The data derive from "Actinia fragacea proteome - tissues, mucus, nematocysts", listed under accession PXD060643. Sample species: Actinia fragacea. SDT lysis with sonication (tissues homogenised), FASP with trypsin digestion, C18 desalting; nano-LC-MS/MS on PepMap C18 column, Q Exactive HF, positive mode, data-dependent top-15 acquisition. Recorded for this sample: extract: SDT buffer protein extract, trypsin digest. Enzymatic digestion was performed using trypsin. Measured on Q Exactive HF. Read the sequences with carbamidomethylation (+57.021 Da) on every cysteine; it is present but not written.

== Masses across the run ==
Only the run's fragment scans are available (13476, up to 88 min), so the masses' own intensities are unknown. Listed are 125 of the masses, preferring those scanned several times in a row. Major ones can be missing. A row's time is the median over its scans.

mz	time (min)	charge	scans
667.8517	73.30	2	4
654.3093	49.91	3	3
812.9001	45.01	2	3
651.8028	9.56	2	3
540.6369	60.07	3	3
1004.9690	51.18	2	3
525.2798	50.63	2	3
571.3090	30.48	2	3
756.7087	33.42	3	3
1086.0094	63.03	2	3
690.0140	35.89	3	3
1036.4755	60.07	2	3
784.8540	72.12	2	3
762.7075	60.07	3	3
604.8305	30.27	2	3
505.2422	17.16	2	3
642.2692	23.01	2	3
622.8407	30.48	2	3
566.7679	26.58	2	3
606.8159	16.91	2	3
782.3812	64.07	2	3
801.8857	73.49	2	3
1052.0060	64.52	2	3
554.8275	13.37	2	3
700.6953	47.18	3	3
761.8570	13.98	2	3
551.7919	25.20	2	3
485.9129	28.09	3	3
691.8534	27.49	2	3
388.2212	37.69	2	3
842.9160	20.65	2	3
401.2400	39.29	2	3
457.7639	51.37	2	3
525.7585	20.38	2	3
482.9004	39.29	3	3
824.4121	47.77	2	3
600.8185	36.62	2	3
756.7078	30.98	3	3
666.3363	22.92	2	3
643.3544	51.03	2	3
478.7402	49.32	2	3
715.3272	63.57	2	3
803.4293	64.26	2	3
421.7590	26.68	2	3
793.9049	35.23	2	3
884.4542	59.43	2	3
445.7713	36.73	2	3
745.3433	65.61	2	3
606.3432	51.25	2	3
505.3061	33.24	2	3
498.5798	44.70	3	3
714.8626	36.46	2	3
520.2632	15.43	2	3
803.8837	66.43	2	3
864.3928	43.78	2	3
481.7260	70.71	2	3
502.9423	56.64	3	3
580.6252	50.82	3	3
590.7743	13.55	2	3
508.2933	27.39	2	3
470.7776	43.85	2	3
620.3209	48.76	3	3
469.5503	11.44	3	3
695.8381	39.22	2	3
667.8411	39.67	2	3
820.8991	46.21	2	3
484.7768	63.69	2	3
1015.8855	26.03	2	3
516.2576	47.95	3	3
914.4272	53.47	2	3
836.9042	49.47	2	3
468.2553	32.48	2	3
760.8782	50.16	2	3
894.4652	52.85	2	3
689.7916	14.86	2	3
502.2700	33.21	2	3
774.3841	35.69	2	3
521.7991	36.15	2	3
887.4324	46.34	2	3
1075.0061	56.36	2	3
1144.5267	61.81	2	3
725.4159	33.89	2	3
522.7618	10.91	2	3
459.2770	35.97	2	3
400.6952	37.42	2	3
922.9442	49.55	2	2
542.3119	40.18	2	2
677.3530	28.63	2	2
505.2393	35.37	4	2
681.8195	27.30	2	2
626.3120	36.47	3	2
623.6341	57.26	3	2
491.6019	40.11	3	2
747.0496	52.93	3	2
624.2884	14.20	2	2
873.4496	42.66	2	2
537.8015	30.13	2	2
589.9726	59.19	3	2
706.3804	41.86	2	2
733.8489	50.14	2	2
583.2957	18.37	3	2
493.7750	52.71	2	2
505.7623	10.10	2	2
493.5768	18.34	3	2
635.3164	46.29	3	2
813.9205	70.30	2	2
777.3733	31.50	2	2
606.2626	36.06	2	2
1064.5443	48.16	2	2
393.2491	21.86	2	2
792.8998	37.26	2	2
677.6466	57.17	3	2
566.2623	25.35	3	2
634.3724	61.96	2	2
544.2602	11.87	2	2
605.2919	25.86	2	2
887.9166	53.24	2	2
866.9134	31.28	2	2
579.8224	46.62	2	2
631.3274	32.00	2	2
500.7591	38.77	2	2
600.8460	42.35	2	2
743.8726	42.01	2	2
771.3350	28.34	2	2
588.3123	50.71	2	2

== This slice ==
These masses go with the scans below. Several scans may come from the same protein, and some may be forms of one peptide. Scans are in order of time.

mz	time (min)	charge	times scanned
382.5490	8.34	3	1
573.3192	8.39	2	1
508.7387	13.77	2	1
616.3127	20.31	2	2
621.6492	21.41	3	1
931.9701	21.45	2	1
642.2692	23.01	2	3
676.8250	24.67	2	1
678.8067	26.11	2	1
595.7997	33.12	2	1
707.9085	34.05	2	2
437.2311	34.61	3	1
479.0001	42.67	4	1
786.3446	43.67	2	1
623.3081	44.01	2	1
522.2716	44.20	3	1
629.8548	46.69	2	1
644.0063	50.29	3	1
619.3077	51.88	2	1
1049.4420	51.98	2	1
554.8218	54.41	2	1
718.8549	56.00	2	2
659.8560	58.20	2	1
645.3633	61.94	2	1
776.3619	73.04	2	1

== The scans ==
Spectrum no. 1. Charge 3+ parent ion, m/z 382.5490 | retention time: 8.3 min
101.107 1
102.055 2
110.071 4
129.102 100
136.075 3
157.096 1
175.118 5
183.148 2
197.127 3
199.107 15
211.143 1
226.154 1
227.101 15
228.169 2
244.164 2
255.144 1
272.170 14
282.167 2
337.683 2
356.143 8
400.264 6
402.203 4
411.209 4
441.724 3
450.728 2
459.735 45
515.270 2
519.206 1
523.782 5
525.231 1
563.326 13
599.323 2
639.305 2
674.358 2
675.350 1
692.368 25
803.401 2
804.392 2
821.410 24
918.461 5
Peptide call: VKPEEYKPR
Assignment confidence: secure
Peaks accounted for: 459.74 y7^2; 692.37 y5; 821.41 y6; 227.10 internal PE; 199.11 internal PE-CO; 272.17 y2; 563.33 y4; 356.14 internal PEE; 400.26 y3; 523.78 y8^2; 918.46 y7; 175.12 y1; 402.20 y6-H2O^2; 411.21 y6^2; 136.08 immonium Y; 337.68 y5-H2O^2; 282.17 y4^2; 803.40 y6-H2O; 674.36 y5-H2O; 228.17 b2; 102.06 immonium E; 515.27 y8-NH3^2; 450.73 y7-H2O^2; 226.15 internal KP; 255.14 y2-NH3; 211.14 b2-NH3; 519.21 internal PEEY; 101.11 immonium K

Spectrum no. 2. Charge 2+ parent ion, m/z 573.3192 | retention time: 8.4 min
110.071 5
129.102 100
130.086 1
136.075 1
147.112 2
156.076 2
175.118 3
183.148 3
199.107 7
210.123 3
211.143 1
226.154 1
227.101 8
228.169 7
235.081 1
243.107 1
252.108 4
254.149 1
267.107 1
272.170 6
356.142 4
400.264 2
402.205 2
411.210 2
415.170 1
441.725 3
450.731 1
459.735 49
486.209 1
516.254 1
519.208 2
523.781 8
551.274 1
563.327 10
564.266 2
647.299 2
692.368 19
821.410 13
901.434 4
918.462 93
The same neutral mass as scan 1, at another charge and at about the same time. Recurring here: that scan's y3, y4, y5, y6, y6^2, y7, y7^2 and y8^2.
Peptide call: VKPEEYKPR
Assignment confidence: secure
Peaks accounted for: 918.46 y7; 459.74 y7^2; 692.37 y5; 821.41 y6; 563.33 y4; 523.78 y8^2; 227.10 internal PE; 228.17 b2; 199.11 internal PE-CO; 272.17 y2; 356.14 internal PEE; 901.43 y7-NH3; 175.12 y1; 400.26 y3; 519.21 internal PEEY; 402.21 y6-H2O^2; 411.21 y6^2; 647.30 internal PEEYK; 211.14 b2-NH3; 450.73 y7-H2O^2; 136.08 immonium Y; 226.15 internal KP

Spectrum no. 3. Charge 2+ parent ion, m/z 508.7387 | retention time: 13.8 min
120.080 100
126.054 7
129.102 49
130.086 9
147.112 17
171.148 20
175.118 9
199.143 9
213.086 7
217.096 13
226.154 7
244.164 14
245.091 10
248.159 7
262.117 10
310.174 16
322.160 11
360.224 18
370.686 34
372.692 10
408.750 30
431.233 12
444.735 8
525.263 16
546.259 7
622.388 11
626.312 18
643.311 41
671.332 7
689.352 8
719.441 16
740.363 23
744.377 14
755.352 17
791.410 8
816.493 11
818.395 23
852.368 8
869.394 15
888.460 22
Peptide call: FNETSQYK
Assignment confidence: secure
Peaks accounted for: 120.08 immonium F; 129.10 y1-H2O; 626.31 y5; 147.11 y1; 755.35 y6; 525.26 y4; 310.17 y2; 869.39 y7; 262.12 b2; 245.09 b2-NH3; 130.09 y1-NH3; 852.37 y7-NH3

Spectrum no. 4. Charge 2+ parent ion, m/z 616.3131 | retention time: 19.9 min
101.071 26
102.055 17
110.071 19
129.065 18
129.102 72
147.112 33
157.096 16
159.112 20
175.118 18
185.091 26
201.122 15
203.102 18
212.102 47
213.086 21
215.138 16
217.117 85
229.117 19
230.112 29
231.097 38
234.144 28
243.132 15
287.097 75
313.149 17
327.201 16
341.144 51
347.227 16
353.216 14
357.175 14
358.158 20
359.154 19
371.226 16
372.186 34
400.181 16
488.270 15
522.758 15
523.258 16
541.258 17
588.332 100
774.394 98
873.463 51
Peptide call: GATEVGEPSGISK
Assignment confidence: secure
Peaks accounted for: 588.33 y6; 774.39 y8; 217.12 y2-NH3; 129.10 y1-H2O; 341.14 b4-H2O; 873.46 y9; 212.10 b3-H2O; 231.10 internal TE; 147.11 y1; 230.11 b3; 234.14 y2; 101.07 a2; 185.09 internal PS; 213.09 internal TE-H2O; 229.12 internal EV; 359.15 b4; 129.07 b2; 203.10 internal TE-CO; 102.06 immonium E; 347.23 y3; 157.10 internal VG; 201.12 internal IS

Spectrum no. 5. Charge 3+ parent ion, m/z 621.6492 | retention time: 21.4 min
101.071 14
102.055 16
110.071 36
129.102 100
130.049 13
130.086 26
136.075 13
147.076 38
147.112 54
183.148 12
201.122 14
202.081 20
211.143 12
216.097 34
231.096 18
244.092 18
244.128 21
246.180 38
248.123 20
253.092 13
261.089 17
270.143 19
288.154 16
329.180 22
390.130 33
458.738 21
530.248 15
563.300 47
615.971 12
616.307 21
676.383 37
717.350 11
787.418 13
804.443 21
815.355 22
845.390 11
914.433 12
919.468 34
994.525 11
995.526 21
Peptide call: KENDKTEVDQLSTEVK
Assignment confidence: probable
Peaks accounted for: 129.10 y1-H2O; 147.11 y1; 563.30 y5; 246.18 y2; 676.38 y6; 919.47 y8; 130.09 y1-NH3; 329.18 internal QLS; 804.44 y7; 616.31 y11-NH3^2; 102.06 immonium E; 530.25 b9^2; 101.07 immonium Q; 787.42 y7-NH3; 615.97 p-NH3^3; 845.39 b7

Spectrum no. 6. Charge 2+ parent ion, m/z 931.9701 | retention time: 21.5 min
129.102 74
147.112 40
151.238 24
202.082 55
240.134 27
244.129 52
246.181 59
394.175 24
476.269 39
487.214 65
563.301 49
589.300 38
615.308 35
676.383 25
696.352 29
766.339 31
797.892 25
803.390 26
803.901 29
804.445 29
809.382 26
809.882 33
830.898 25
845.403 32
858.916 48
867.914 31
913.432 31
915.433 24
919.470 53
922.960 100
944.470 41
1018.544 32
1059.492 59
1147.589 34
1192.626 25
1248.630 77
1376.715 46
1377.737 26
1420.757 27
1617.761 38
Same neutral mass as scan 5, in a different charge state and at about the same time. Recurring here: scan 5's b7, y1, y2, y5, y6, y7 and y8.
Peptide call: KENDKTEVDQLSTEVK
Assignment confidence: secure
Peaks accounted for: 922.96 p-H2O^2; 1248.63 y11; 129.10 y1-H2O; 487.21 b4; 1059.49 b9; 246.18 y2; 919.47 y8; 244.13 internal DK; 563.30 y5; 858.92 b15^2; 1376.72 y12; 944.47 b8; 147.11 y1; 476.27 y4; 1617.76 b14; 615.31 b5; 1147.59 y10; 809.88 b14^2 iso1; 845.40 b7; 1018.54 y9; 867.91 y15^2; 804.45 y7; 240.13 b2-H2O; 809.38 b14^2; 803.39 y14^2; 676.38 y6

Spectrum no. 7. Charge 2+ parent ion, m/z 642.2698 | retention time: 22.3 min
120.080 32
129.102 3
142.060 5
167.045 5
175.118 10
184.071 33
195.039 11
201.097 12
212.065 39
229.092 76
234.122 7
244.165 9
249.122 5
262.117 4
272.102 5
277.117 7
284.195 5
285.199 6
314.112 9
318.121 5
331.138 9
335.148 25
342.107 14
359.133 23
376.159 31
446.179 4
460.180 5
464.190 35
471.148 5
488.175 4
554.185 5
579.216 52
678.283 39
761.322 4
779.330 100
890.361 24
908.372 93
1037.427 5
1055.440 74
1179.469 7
Peptide call: NNFETVEDCR
Assignment confidence: probable
Peaks accounted for: 779.33 y6; 908.37 y7; 229.09 b2; 1055.44 y8; 579.22 y4; 678.28 y5; 212.07 b2-NH3; 120.08 immonium F; 376.16 b3; 335.15 y2; 890.36 y7-H2O; 359.13 b3-NH3; 201.10 a2; 175.12 y1; 277.12 internal FE; 234.12 internal NF-CO; 318.12 y2-NH3; 249.12 internal FE-CO; 1037.43 y8-H2O; 761.32 y6-H2O; 488.18 b4-NH3; 262.12 internal NF; 446.18 y7-NH3^2

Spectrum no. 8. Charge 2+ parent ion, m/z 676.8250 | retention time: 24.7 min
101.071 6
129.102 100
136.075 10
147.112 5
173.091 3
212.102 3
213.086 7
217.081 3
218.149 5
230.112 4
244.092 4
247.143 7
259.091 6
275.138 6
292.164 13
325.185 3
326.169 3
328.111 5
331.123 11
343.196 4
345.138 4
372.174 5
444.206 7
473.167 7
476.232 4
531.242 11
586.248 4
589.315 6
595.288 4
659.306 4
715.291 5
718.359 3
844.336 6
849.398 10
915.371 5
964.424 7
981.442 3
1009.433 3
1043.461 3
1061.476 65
Peptide call: YKPDMELEEAK
Assignment confidence: secure
Peaks accounted for: 129.10 y1-H2O; 1061.48 y9; 292.16 b2; 531.24 y9^2; 136.08 immonium Y; 849.40 y7; 473.17 internal PDME; 964.42 y8; 213.09 internal PD; 259.09 internal EE; 275.14 b2-NH3; 589.32 y5; 147.11 y1; 372.17 internal ELE; 218.15 y2; 715.29 internal PDMELE; 476.23 y4; 595.29 y10^2; 586.25 internal PDMEL; 718.36 y6; 1043.46 y9-H2O

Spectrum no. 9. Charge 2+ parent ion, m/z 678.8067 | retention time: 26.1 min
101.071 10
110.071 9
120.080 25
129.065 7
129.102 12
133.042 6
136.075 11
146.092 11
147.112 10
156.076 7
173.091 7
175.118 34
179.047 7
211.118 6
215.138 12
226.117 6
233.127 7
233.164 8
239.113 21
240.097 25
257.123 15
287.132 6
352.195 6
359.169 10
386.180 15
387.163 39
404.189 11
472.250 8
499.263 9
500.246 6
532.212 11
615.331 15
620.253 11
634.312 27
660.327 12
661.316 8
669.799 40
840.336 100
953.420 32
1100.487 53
Peptide call: QQFIYGGCGGNR
Assignment confidence: probable
Peaks accounted for: 840.34 y8; 1100.49 y10; 669.80 p-H2O^2; 387.16 b3-NH3; 175.12 y1; 953.42 y9; 120.08 immonium F; 240.10 b2-NH3; 239.11 b2-H2O; 386.18 b3-H2O; 257.12 b2; 620.25 y6; 136.08 immonium Y; 404.19 b3; 101.07 a1; 499.26 b4-H2O; 500.25 b4-NH3; 133.04 immonium C(cam)

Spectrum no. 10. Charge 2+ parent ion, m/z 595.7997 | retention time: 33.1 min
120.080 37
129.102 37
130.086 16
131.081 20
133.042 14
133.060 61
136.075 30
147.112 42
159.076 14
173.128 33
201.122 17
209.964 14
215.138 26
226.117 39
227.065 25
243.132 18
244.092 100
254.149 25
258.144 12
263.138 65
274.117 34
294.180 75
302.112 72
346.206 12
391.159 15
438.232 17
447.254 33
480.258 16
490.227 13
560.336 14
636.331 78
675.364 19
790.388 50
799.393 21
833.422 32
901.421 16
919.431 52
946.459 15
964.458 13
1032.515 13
Peptide call: ASLEDDITQAK
Assignment confidence: secure
Peaks accounted for: 919.43 y8; 790.39 y7; 147.11 y1; 129.10 y1-H2O; 447.25 y4; 254.15 b3-H2O; 131.08 a2; 675.36 y6; 201.12 y2-NH3; 901.42 y8-H2O; 130.09 y1-NH3; 560.34 y5; 159.08 b2; 1032.52 y9; 346.21 y3

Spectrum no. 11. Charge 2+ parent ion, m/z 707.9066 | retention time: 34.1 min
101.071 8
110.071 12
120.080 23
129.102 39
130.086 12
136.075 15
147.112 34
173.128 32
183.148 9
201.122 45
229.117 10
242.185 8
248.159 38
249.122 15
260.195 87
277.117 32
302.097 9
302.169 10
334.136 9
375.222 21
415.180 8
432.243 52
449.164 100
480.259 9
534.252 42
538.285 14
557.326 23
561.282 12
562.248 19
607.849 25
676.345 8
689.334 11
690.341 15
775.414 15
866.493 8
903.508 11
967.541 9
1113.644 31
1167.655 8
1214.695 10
Peptide call: TVTPIKVDVVDTK
Assignment confidence: probable
Peaks accounted for: 201.12 b2; 129.10 y1-H2O; 248.16 y2; 147.11 y1; 173.13 a2; 1113.64 y10; 607.85 y11^2; 557.33 y10^2; 775.41 y7; 130.09 y1-NH3; 903.51 y8; 1214.70 y11; 302.17 b3; 676.35 y6; 1167.66 b11

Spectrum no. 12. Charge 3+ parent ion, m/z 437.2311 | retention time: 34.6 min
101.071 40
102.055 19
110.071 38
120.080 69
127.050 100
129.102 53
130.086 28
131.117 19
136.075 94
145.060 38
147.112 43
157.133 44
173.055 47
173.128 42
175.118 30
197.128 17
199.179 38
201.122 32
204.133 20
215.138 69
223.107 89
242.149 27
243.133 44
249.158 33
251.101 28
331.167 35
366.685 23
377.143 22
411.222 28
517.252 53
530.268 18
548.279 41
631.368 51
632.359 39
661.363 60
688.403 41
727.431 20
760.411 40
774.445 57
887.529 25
Peptide call: GDSYIILHTYK
Assignment confidence: secure
Peaks accounted for: 136.08 immonium Y; 661.36 y5; 774.45 y6; 129.10 y1-H2O; 173.06 b2; 147.11 y1; 548.28 y4; 145.06 a2; 110.07 immonium H; 411.22 y3; 130.09 y1-NH3; 887.53 y7; 530.27 y4-H2O

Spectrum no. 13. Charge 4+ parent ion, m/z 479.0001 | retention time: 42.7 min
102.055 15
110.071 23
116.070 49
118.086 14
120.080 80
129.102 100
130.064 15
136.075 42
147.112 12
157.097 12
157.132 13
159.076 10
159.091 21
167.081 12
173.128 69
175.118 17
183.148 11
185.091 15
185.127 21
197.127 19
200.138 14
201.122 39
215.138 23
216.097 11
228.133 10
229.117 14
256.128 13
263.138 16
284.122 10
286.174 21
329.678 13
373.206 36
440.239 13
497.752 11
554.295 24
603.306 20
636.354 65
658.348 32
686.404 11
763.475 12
Peptide call: TVELDTFLN(+0.98)DKPVQHR
Assignment confidence: probable
Peaks accounted for: 120.08 immonium F; 173.13 a2; 636.35 y5; 201.12 b2; 554.30 y9^2; 110.07 immonium H; 175.12 y1; 102.06 immonium E; 497.75 y8^2

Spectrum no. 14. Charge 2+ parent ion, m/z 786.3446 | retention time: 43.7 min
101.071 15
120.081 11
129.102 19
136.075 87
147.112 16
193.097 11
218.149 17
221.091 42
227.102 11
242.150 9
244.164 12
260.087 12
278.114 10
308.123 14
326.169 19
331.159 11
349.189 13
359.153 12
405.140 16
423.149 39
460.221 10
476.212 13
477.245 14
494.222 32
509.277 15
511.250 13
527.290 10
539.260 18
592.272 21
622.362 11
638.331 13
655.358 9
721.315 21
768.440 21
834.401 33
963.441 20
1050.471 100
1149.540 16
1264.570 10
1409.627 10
Peptide call: YGSDVSELEDQMAK
Assignment confidence: secure
Peaks accounted for: 1050.47 y9; 136.08 immonium Y; 221.09 b2; 423.15 b4; 834.40 y7; 721.32 y6; 592.27 y5; 963.44 y8; 129.10 y1-H2O; 218.15 y2; 1149.54 y10; 405.14 b4-H2O; 147.11 y1; 101.07 immonium Q; 477.25 y4; 308.12 b3; 349.19 y3; 359.15 internal GSDV; 260.09 internal GSD; 193.10 a2; 460.22 y4-NH3; 1264.57 y11

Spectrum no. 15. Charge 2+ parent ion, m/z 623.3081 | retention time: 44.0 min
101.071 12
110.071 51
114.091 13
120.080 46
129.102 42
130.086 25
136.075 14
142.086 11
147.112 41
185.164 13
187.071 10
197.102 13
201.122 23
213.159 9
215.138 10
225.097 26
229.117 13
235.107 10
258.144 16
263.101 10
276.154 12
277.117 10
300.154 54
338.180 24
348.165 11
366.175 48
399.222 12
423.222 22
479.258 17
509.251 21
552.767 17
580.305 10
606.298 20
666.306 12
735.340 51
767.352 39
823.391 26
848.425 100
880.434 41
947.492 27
Peptide call: (+42.01)-VSHLTQDFEK
Assignment confidence: secure
Peaks accounted for: 110.07 immonium H; 366.18 b3; 120.08 immonium F; 129.10 y1-H2O; 880.43 y7; 147.11 y1; 767.35 y6; 225.10 internal SH; 823.39 b7; 130.09 y1-NH3; 338.18 a3; 201.12 a2; 423.22 y3; 509.25 y8^2; 479.26 b4; 552.77 y9^2; 258.14 y2-H2O; 114.09 a1; 197.10 internal SH-CO; 229.12 b2; 666.31 y5; 101.07 immonium Q; 276.15 y2; 348.17 b3-H2O; 142.09 b1; 580.31 b5; 277.12 internal FE; 235.11 internal DF-CO; 215.14 internal LT; 263.10 internal DF

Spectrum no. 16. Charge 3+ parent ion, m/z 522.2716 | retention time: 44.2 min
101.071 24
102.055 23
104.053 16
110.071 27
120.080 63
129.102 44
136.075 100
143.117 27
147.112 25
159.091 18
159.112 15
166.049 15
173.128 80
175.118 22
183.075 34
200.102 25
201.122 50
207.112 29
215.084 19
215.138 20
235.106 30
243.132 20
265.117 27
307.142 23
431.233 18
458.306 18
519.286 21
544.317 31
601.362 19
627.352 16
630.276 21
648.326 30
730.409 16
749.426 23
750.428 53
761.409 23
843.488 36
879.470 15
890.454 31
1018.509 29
Peptide call: AQSFIQELESERK
Assignment confidence: secure
Peaks accounted for: 120.08 immonium F; 129.10 y1-H2O; 183.08 b2-NH3; 890.45 y7; 648.33 y5; 1018.51 y8; 200.10 b2; 147.11 y1; 101.07 immonium Q; 102.06 immonium E; 761.41 y6; 519.29 y4

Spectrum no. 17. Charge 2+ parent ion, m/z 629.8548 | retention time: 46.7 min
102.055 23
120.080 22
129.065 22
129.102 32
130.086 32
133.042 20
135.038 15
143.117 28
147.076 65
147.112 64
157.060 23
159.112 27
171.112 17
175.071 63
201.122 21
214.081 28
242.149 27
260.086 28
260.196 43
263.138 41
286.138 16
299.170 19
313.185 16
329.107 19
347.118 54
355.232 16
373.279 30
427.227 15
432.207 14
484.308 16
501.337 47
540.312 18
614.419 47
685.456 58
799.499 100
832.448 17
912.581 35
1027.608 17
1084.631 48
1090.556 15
Peptide call: SSGDLNAIQIIK
Assignment confidence: secure
Peaks accounted for: 799.50 y7; 147.08 a2; 147.11 y1; 175.07 b2; 685.46 y6; 347.12 b4; 1084.63 y10; 614.42 y5; 501.34 y4; 260.20 y2; 912.58 y8; 129.10 y1-H2O; 130.09 y1-NH3; 373.28 y3; 214.08 b3-H2O; 260.09 internal SGD; 242.15 internal IQ; 157.06 b2-H2O; 329.11 b4-H2O; 299.17 internal LNA; 1027.61 y9; 313.19 internal AIQ; 355.23 internal IQI; 484.31 y4-NH3; 286.14 internal GDL; 427.23 internal NAIQ

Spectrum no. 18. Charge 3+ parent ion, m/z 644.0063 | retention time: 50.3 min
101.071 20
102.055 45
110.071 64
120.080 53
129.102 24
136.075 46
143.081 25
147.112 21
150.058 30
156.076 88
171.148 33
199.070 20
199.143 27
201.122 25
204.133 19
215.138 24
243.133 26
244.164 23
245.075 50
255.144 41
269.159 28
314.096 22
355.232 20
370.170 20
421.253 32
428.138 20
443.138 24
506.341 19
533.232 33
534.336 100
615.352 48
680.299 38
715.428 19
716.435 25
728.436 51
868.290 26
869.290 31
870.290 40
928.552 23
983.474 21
Peptide call: HGLLLPNTTTDQELQHI
Assignment confidence: uncertain
Peaks accounted for: 534.34 b5; 110.07 immonium H; 102.06 immonium E; 421.25 b4; 269.16 y2; 983.47 y8; 101.07 immonium Q; 506.34 a5

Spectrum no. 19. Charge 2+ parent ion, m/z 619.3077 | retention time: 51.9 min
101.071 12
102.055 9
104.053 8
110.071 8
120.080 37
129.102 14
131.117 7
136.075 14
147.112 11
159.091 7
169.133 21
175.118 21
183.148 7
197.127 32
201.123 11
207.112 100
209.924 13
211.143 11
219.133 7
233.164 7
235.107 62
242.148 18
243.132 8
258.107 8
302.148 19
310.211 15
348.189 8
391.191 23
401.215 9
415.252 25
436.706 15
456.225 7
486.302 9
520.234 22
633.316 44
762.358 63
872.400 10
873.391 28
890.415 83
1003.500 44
Peptide call: SFIQELESER
Assignment confidence: secure
Peaks accounted for: 207.11 a2; 890.42 y7; 762.36 y6; 235.11 b2; 1003.50 y8; 633.32 y5; 120.08 immonium F; 873.39 y7-NH3; 391.19 y3; 520.23 y4; 175.12 y1; 242.15 internal IQ; 436.71 y7-H2O^2; 101.07 immonium Q; 872.40 y7-H2O; 102.06 immonium E; 348.19 b3; 243.13 internal EL; 258.11 internal QE

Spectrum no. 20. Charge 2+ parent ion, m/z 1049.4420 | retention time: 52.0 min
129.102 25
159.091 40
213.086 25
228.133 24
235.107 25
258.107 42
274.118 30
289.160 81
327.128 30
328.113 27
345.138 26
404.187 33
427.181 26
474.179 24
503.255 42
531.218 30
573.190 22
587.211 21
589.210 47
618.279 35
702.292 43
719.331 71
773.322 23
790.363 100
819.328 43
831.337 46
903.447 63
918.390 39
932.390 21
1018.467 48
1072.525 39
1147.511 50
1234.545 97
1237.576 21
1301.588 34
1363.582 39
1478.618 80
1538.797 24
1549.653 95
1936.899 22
Peptide call: STSSWADESEDLATDVDNR
Assignment confidence: secure
Peaks accounted for: 790.36 y7; 1234.55 y11; 1549.65 y14; 289.16 y2; 1478.62 y13; 719.33 y6; 903.45 y8; 1147.51 y10; 1018.47 y9; 702.29 y6-NH3; 503.26 y4; 258.11 b3-H2O; 159.09 immonium W; 1363.58 y12; 618.28 y5; 404.19 y3; 274.12 internal SW; 531.22 b5-H2O; 345.14 b4-H2O

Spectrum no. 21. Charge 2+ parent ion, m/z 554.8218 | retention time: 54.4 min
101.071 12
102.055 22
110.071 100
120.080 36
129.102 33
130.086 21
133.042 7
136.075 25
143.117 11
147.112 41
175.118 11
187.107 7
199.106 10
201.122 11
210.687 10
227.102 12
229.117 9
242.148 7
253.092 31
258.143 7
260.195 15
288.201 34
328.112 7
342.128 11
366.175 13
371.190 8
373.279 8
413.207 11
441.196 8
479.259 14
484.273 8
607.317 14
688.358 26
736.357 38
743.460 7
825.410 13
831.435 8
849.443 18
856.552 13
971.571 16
Peptide call: HDLLQELLK
Assignment confidence: secure
Peaks accounted for: 110.07 immonium H; 147.11 y1; 736.36 b6; 129.10 y1-H2O; 253.09 b2; 102.06 immonium E; 130.09 y1-NH3; 849.44 b7; 971.57 y8; 260.20 y2; 479.26 b4; 607.32 b5; 366.18 b3; 856.55 y7; 101.07 immonium Q; 201.12 internal DL-CO; 229.12 internal DL; 371.19 internal LQE; 373.28 y3; 484.27 internal LLQE; 831.44 b7-H2O; 242.15 internal LQ; 743.46 y6

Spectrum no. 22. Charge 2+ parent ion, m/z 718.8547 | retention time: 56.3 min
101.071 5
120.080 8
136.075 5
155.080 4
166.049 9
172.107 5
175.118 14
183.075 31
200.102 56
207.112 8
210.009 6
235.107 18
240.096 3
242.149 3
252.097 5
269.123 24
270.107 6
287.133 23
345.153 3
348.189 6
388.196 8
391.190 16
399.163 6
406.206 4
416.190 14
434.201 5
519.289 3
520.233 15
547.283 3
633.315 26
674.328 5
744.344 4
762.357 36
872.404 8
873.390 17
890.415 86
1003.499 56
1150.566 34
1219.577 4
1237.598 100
Against scan 16, the neutral mass is about 128.10 Da lighter. Recurring here: that scan's b2. Shifted by that mass: that scan's y4 to 391.19 (y3 here), y5 to 520.23 (y4 here), y6 to 633.32 (y5 here), y7 to 762.36 (y6 here), y8 to 890.42 (y7 here).
Peptide call: AQSFIQELESER
Assignment confidence: secure
Peaks accounted for: 1237.60 y10; 890.42 y7; 1003.50 y8; 200.10 b2; 762.36 y6; 1150.57 y9; 183.08 b2-NH3; 633.32 y5; 269.12 b3-H2O; 287.13 b3; 235.11 internal SF; 873.39 y7-NH3; 391.19 y3; 520.23 y4; 175.12 y1; 416.19 b4-H2O; 207.11 internal SF-CO; 872.40 y7-H2O; 120.08 immonium F; 270.11 b3-NH3; 348.19 internal SFI; 172.11 a2; 674.33 y11-H2O^2; 434.20 b4; 101.07 immonium Q; 744.34 y6-H2O; 406.21 a4; 1219.58 y10-H2O; 242.15 internal IQ; 519.29 a5; 547.28 b5

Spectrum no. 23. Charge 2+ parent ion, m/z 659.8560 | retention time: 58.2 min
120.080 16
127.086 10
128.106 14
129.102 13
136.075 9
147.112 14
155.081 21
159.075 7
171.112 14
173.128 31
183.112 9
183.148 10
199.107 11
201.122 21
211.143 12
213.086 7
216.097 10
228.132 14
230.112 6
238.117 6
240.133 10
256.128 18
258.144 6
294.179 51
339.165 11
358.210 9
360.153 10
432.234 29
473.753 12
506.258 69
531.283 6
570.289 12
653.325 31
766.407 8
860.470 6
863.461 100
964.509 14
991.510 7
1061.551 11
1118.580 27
Peptide call: VTGPTPLFPDFK
Assignment confidence: secure
Peaks accounted for: 863.46 y7; 506.26 y4; 294.18 y2; 653.33 y5; 173.13 a2; 432.23 y7^2; 1118.58 y10; 155.08 internal GP; 201.12 b2; 256.13 internal TGP; 120.08 immonium F; 147.11 y1; 964.51 y8; 171.11 internal PT-CO; 129.10 y1-H2O; 570.29 internal PLFPD; 473.75 y8-H2O^2; 211.14 internal PL; 199.11 internal PT; 1061.55 y9; 240.13 b3-H2O; 183.15 internal PL-CO; 127.09 internal GP-CO; 360.15 internal FPD; 358.21 internal PLF; 183.11 b2-H2O; 766.41 y6; 213.09 internal PD; 159.08 internal TG; 258.14 b3; 238.12 internal TGP-H2O; 531.28 y9^2

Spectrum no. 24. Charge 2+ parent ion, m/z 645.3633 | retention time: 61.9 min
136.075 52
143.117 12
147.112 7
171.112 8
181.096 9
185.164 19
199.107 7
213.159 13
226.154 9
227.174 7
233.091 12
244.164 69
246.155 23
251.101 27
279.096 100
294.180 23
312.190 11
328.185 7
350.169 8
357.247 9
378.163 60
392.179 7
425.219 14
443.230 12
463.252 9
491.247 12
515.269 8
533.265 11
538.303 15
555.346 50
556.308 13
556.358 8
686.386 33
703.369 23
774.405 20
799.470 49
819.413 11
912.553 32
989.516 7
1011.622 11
Peptide call: YDVIIMPTIPK
Assignment confidence: secure
Peaks accounted for: 279.10 b2; 244.16 y2; 378.16 b3; 136.08 immonium Y; 555.35 y5; 799.47 y7; 686.39 y6; 912.55 y8; 251.10 a2; 294.18 internal PTI-H2O; 185.16 internal VI-CO; 213.16 internal VI; 443.23 internal IMPT; 491.25 b4; 312.19 internal PTI; 1011.62 y9; 463.25 a4; 226.15 y2-H2O; 357.25 y3; 181.10 internal PT-H2O; 350.17 a3; 171.11 internal PT-CO; 199.11 internal PT; 328.19 internal DVI; 147.11 y1; 227.17 internal II

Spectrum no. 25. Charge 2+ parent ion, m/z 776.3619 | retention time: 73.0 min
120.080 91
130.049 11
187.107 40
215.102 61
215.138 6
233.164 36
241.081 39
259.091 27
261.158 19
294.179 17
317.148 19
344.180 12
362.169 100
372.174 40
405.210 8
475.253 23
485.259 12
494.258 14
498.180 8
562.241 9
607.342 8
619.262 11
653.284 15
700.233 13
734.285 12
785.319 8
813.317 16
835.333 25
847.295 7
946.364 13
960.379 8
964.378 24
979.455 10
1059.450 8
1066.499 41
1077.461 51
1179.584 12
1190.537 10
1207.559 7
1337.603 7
Peptide call: DVFILETDGHCFV
Assignment confidence: secure
Peaks accounted for: 362.17 b3; 120.08 immonium F; 215.10 b2; 1077.46 y9; 187.11 a2; 233.16 internal FI-CO; 835.33 y7; 964.38 y8; 475.25 b4; 261.16 internal FI; 946.36 y8-H2O; 734.29 y6; 344.18 internal LET; 619.26 y5; 1190.54 y10; 562.24 y4; 1059.45 y9-H2O; 1337.60 y11

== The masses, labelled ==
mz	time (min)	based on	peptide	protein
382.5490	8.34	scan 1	VKPEEYKPR	Gelsolin-like protein 1 isoform X1 (A0A6P8IE70)
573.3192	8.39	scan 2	VKPEEYKPR	Gelsolin-like protein 1 isoform X1 (A0A6P8IE70)
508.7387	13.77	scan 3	FNETSQYK	Leucine zipper transcription factor-like protein 1 (A0A6P8IBW7)
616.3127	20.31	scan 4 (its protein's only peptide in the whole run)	GATEVGEPSGISK	Uncharacterized protein LOC116299197 (A0A6P8I555) (rests on one peptide)
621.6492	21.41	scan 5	KENDKTEVDQLSTEVK	Nucleosome assembly protein 1-like 1 (A0A6P8J4J7)
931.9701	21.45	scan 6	KENDKTEVDQLSTEVK	Nucleosome assembly protein 1-like 1 (A0A6P8J4J7)
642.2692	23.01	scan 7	NNFETVEDCR	Actinia tenebrosa protease inhibitors (A0A6P8HC43)
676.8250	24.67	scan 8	YKPDMELEEAK	Proteasome subunit beta (A0A6P8I530)
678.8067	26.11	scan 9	QQFIYGGCGGNR	Actinia tenebrosa protease inhibitors (A0A6P8HC43)
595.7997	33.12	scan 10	ASLEDDITQAK	Leucine zipper transcription factor-like protein 1 (A0A6P8IBW7)
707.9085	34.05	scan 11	TVTPIKVDVVDTK	Proteasome subunit beta (A0A6P8I530)
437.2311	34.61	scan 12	GDSYIILHTYK	Gelsolin-like protein 1 isoform X1 (A0A6P8IE70)
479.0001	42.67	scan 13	TVELDTFLN(+0.98)DKPVQHR	Gelsolin-like protein 1 isoform X1 (A0A6P8IE70)
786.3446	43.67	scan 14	YGSDVSELEDQMAK	Leucine zipper transcription factor-like protein 1 (A0A6P8IBW7)
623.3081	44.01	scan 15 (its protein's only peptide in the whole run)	(+42.01)-VSHLTQDFEK	phenylalanine--tRNA ligase (A0A6P8HDA5) (rests on one peptide)
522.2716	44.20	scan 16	AQSFIQELESERK	Gelsolin-like protein 1 isoform X1 (A0A6P8IE70)
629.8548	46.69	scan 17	SSGDLNAIQIIK	T-complex protein 1 subunit beta (A0A6P8HHW9)
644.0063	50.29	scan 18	HGLLLPNTTTDQELQHI (uncertain)	Eukaryotic translation initiation factor 6 (A0A6P8HKQ6), if the peptide is right
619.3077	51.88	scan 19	SFIQELESER	Gelsolin-like protein 1 isoform X1 (A0A6P8IE70)
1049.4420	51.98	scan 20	STSSWADESEDLATDVDNR	Eukaryotic translation initiation factor 4B-like isoform X1 (A0A6P8I5I8)
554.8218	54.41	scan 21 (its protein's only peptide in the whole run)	HDLLQELLK	Caspase-8-like isoform X1 (A0A6P8IUC4) (rests on one peptide)
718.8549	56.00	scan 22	AQSFIQELESER	Gelsolin-like protein 1 isoform X1 (A0A6P8IE70)
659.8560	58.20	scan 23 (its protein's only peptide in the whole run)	VTGPTPLFPDFK	Tether containing UBX domain for GLUT4-like (A0A6P8IA33) (rests on one peptide)
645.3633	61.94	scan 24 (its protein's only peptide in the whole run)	YDVIIMPTIPK	Uncharacterized protein LOC116298327 (A0A6P8ICA5) (rests on one peptide)
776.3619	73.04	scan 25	DVFILETDGHCFV	Gelsolin-like protein 1 isoform X1 (A0A6P8IE70)

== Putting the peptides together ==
- Scans 1, 2, 12, 13, 16, 19, 22 and 25: 7 peptides of Gelsolin-like protein 1 isoform X1 (LOC116300252, A0A6P8IE70, Actinia tenebrosa). These scans cover residues 72-82, 114-129, 160-168, 221-233 and 309-321 of its 369 residues.
- Scans 3, 10 and 14: 3 peptides of Leucine zipper transcription factor-like protein 1 (LOC116298142, A0A6P8IBW7, Actinia tenebrosa). These scans cover residues 208-221, 238-248 and 269-276 of its 303 residues.
- Scans 7 and 9: 2 peptides of Actinia tenebrosa protease inhibitors (A0A6P8HC43, Actinia tenebrosa). These scans cover residues 199-208 and 257-268 of its 285 residues.
- Scans 8 and 11: 2 peptides of Proteasome subunit beta (LOC116296187, A0A6P8I530, Actinia tenebrosa). These scans cover residues 184-194 and 257-269 of its 279 residues.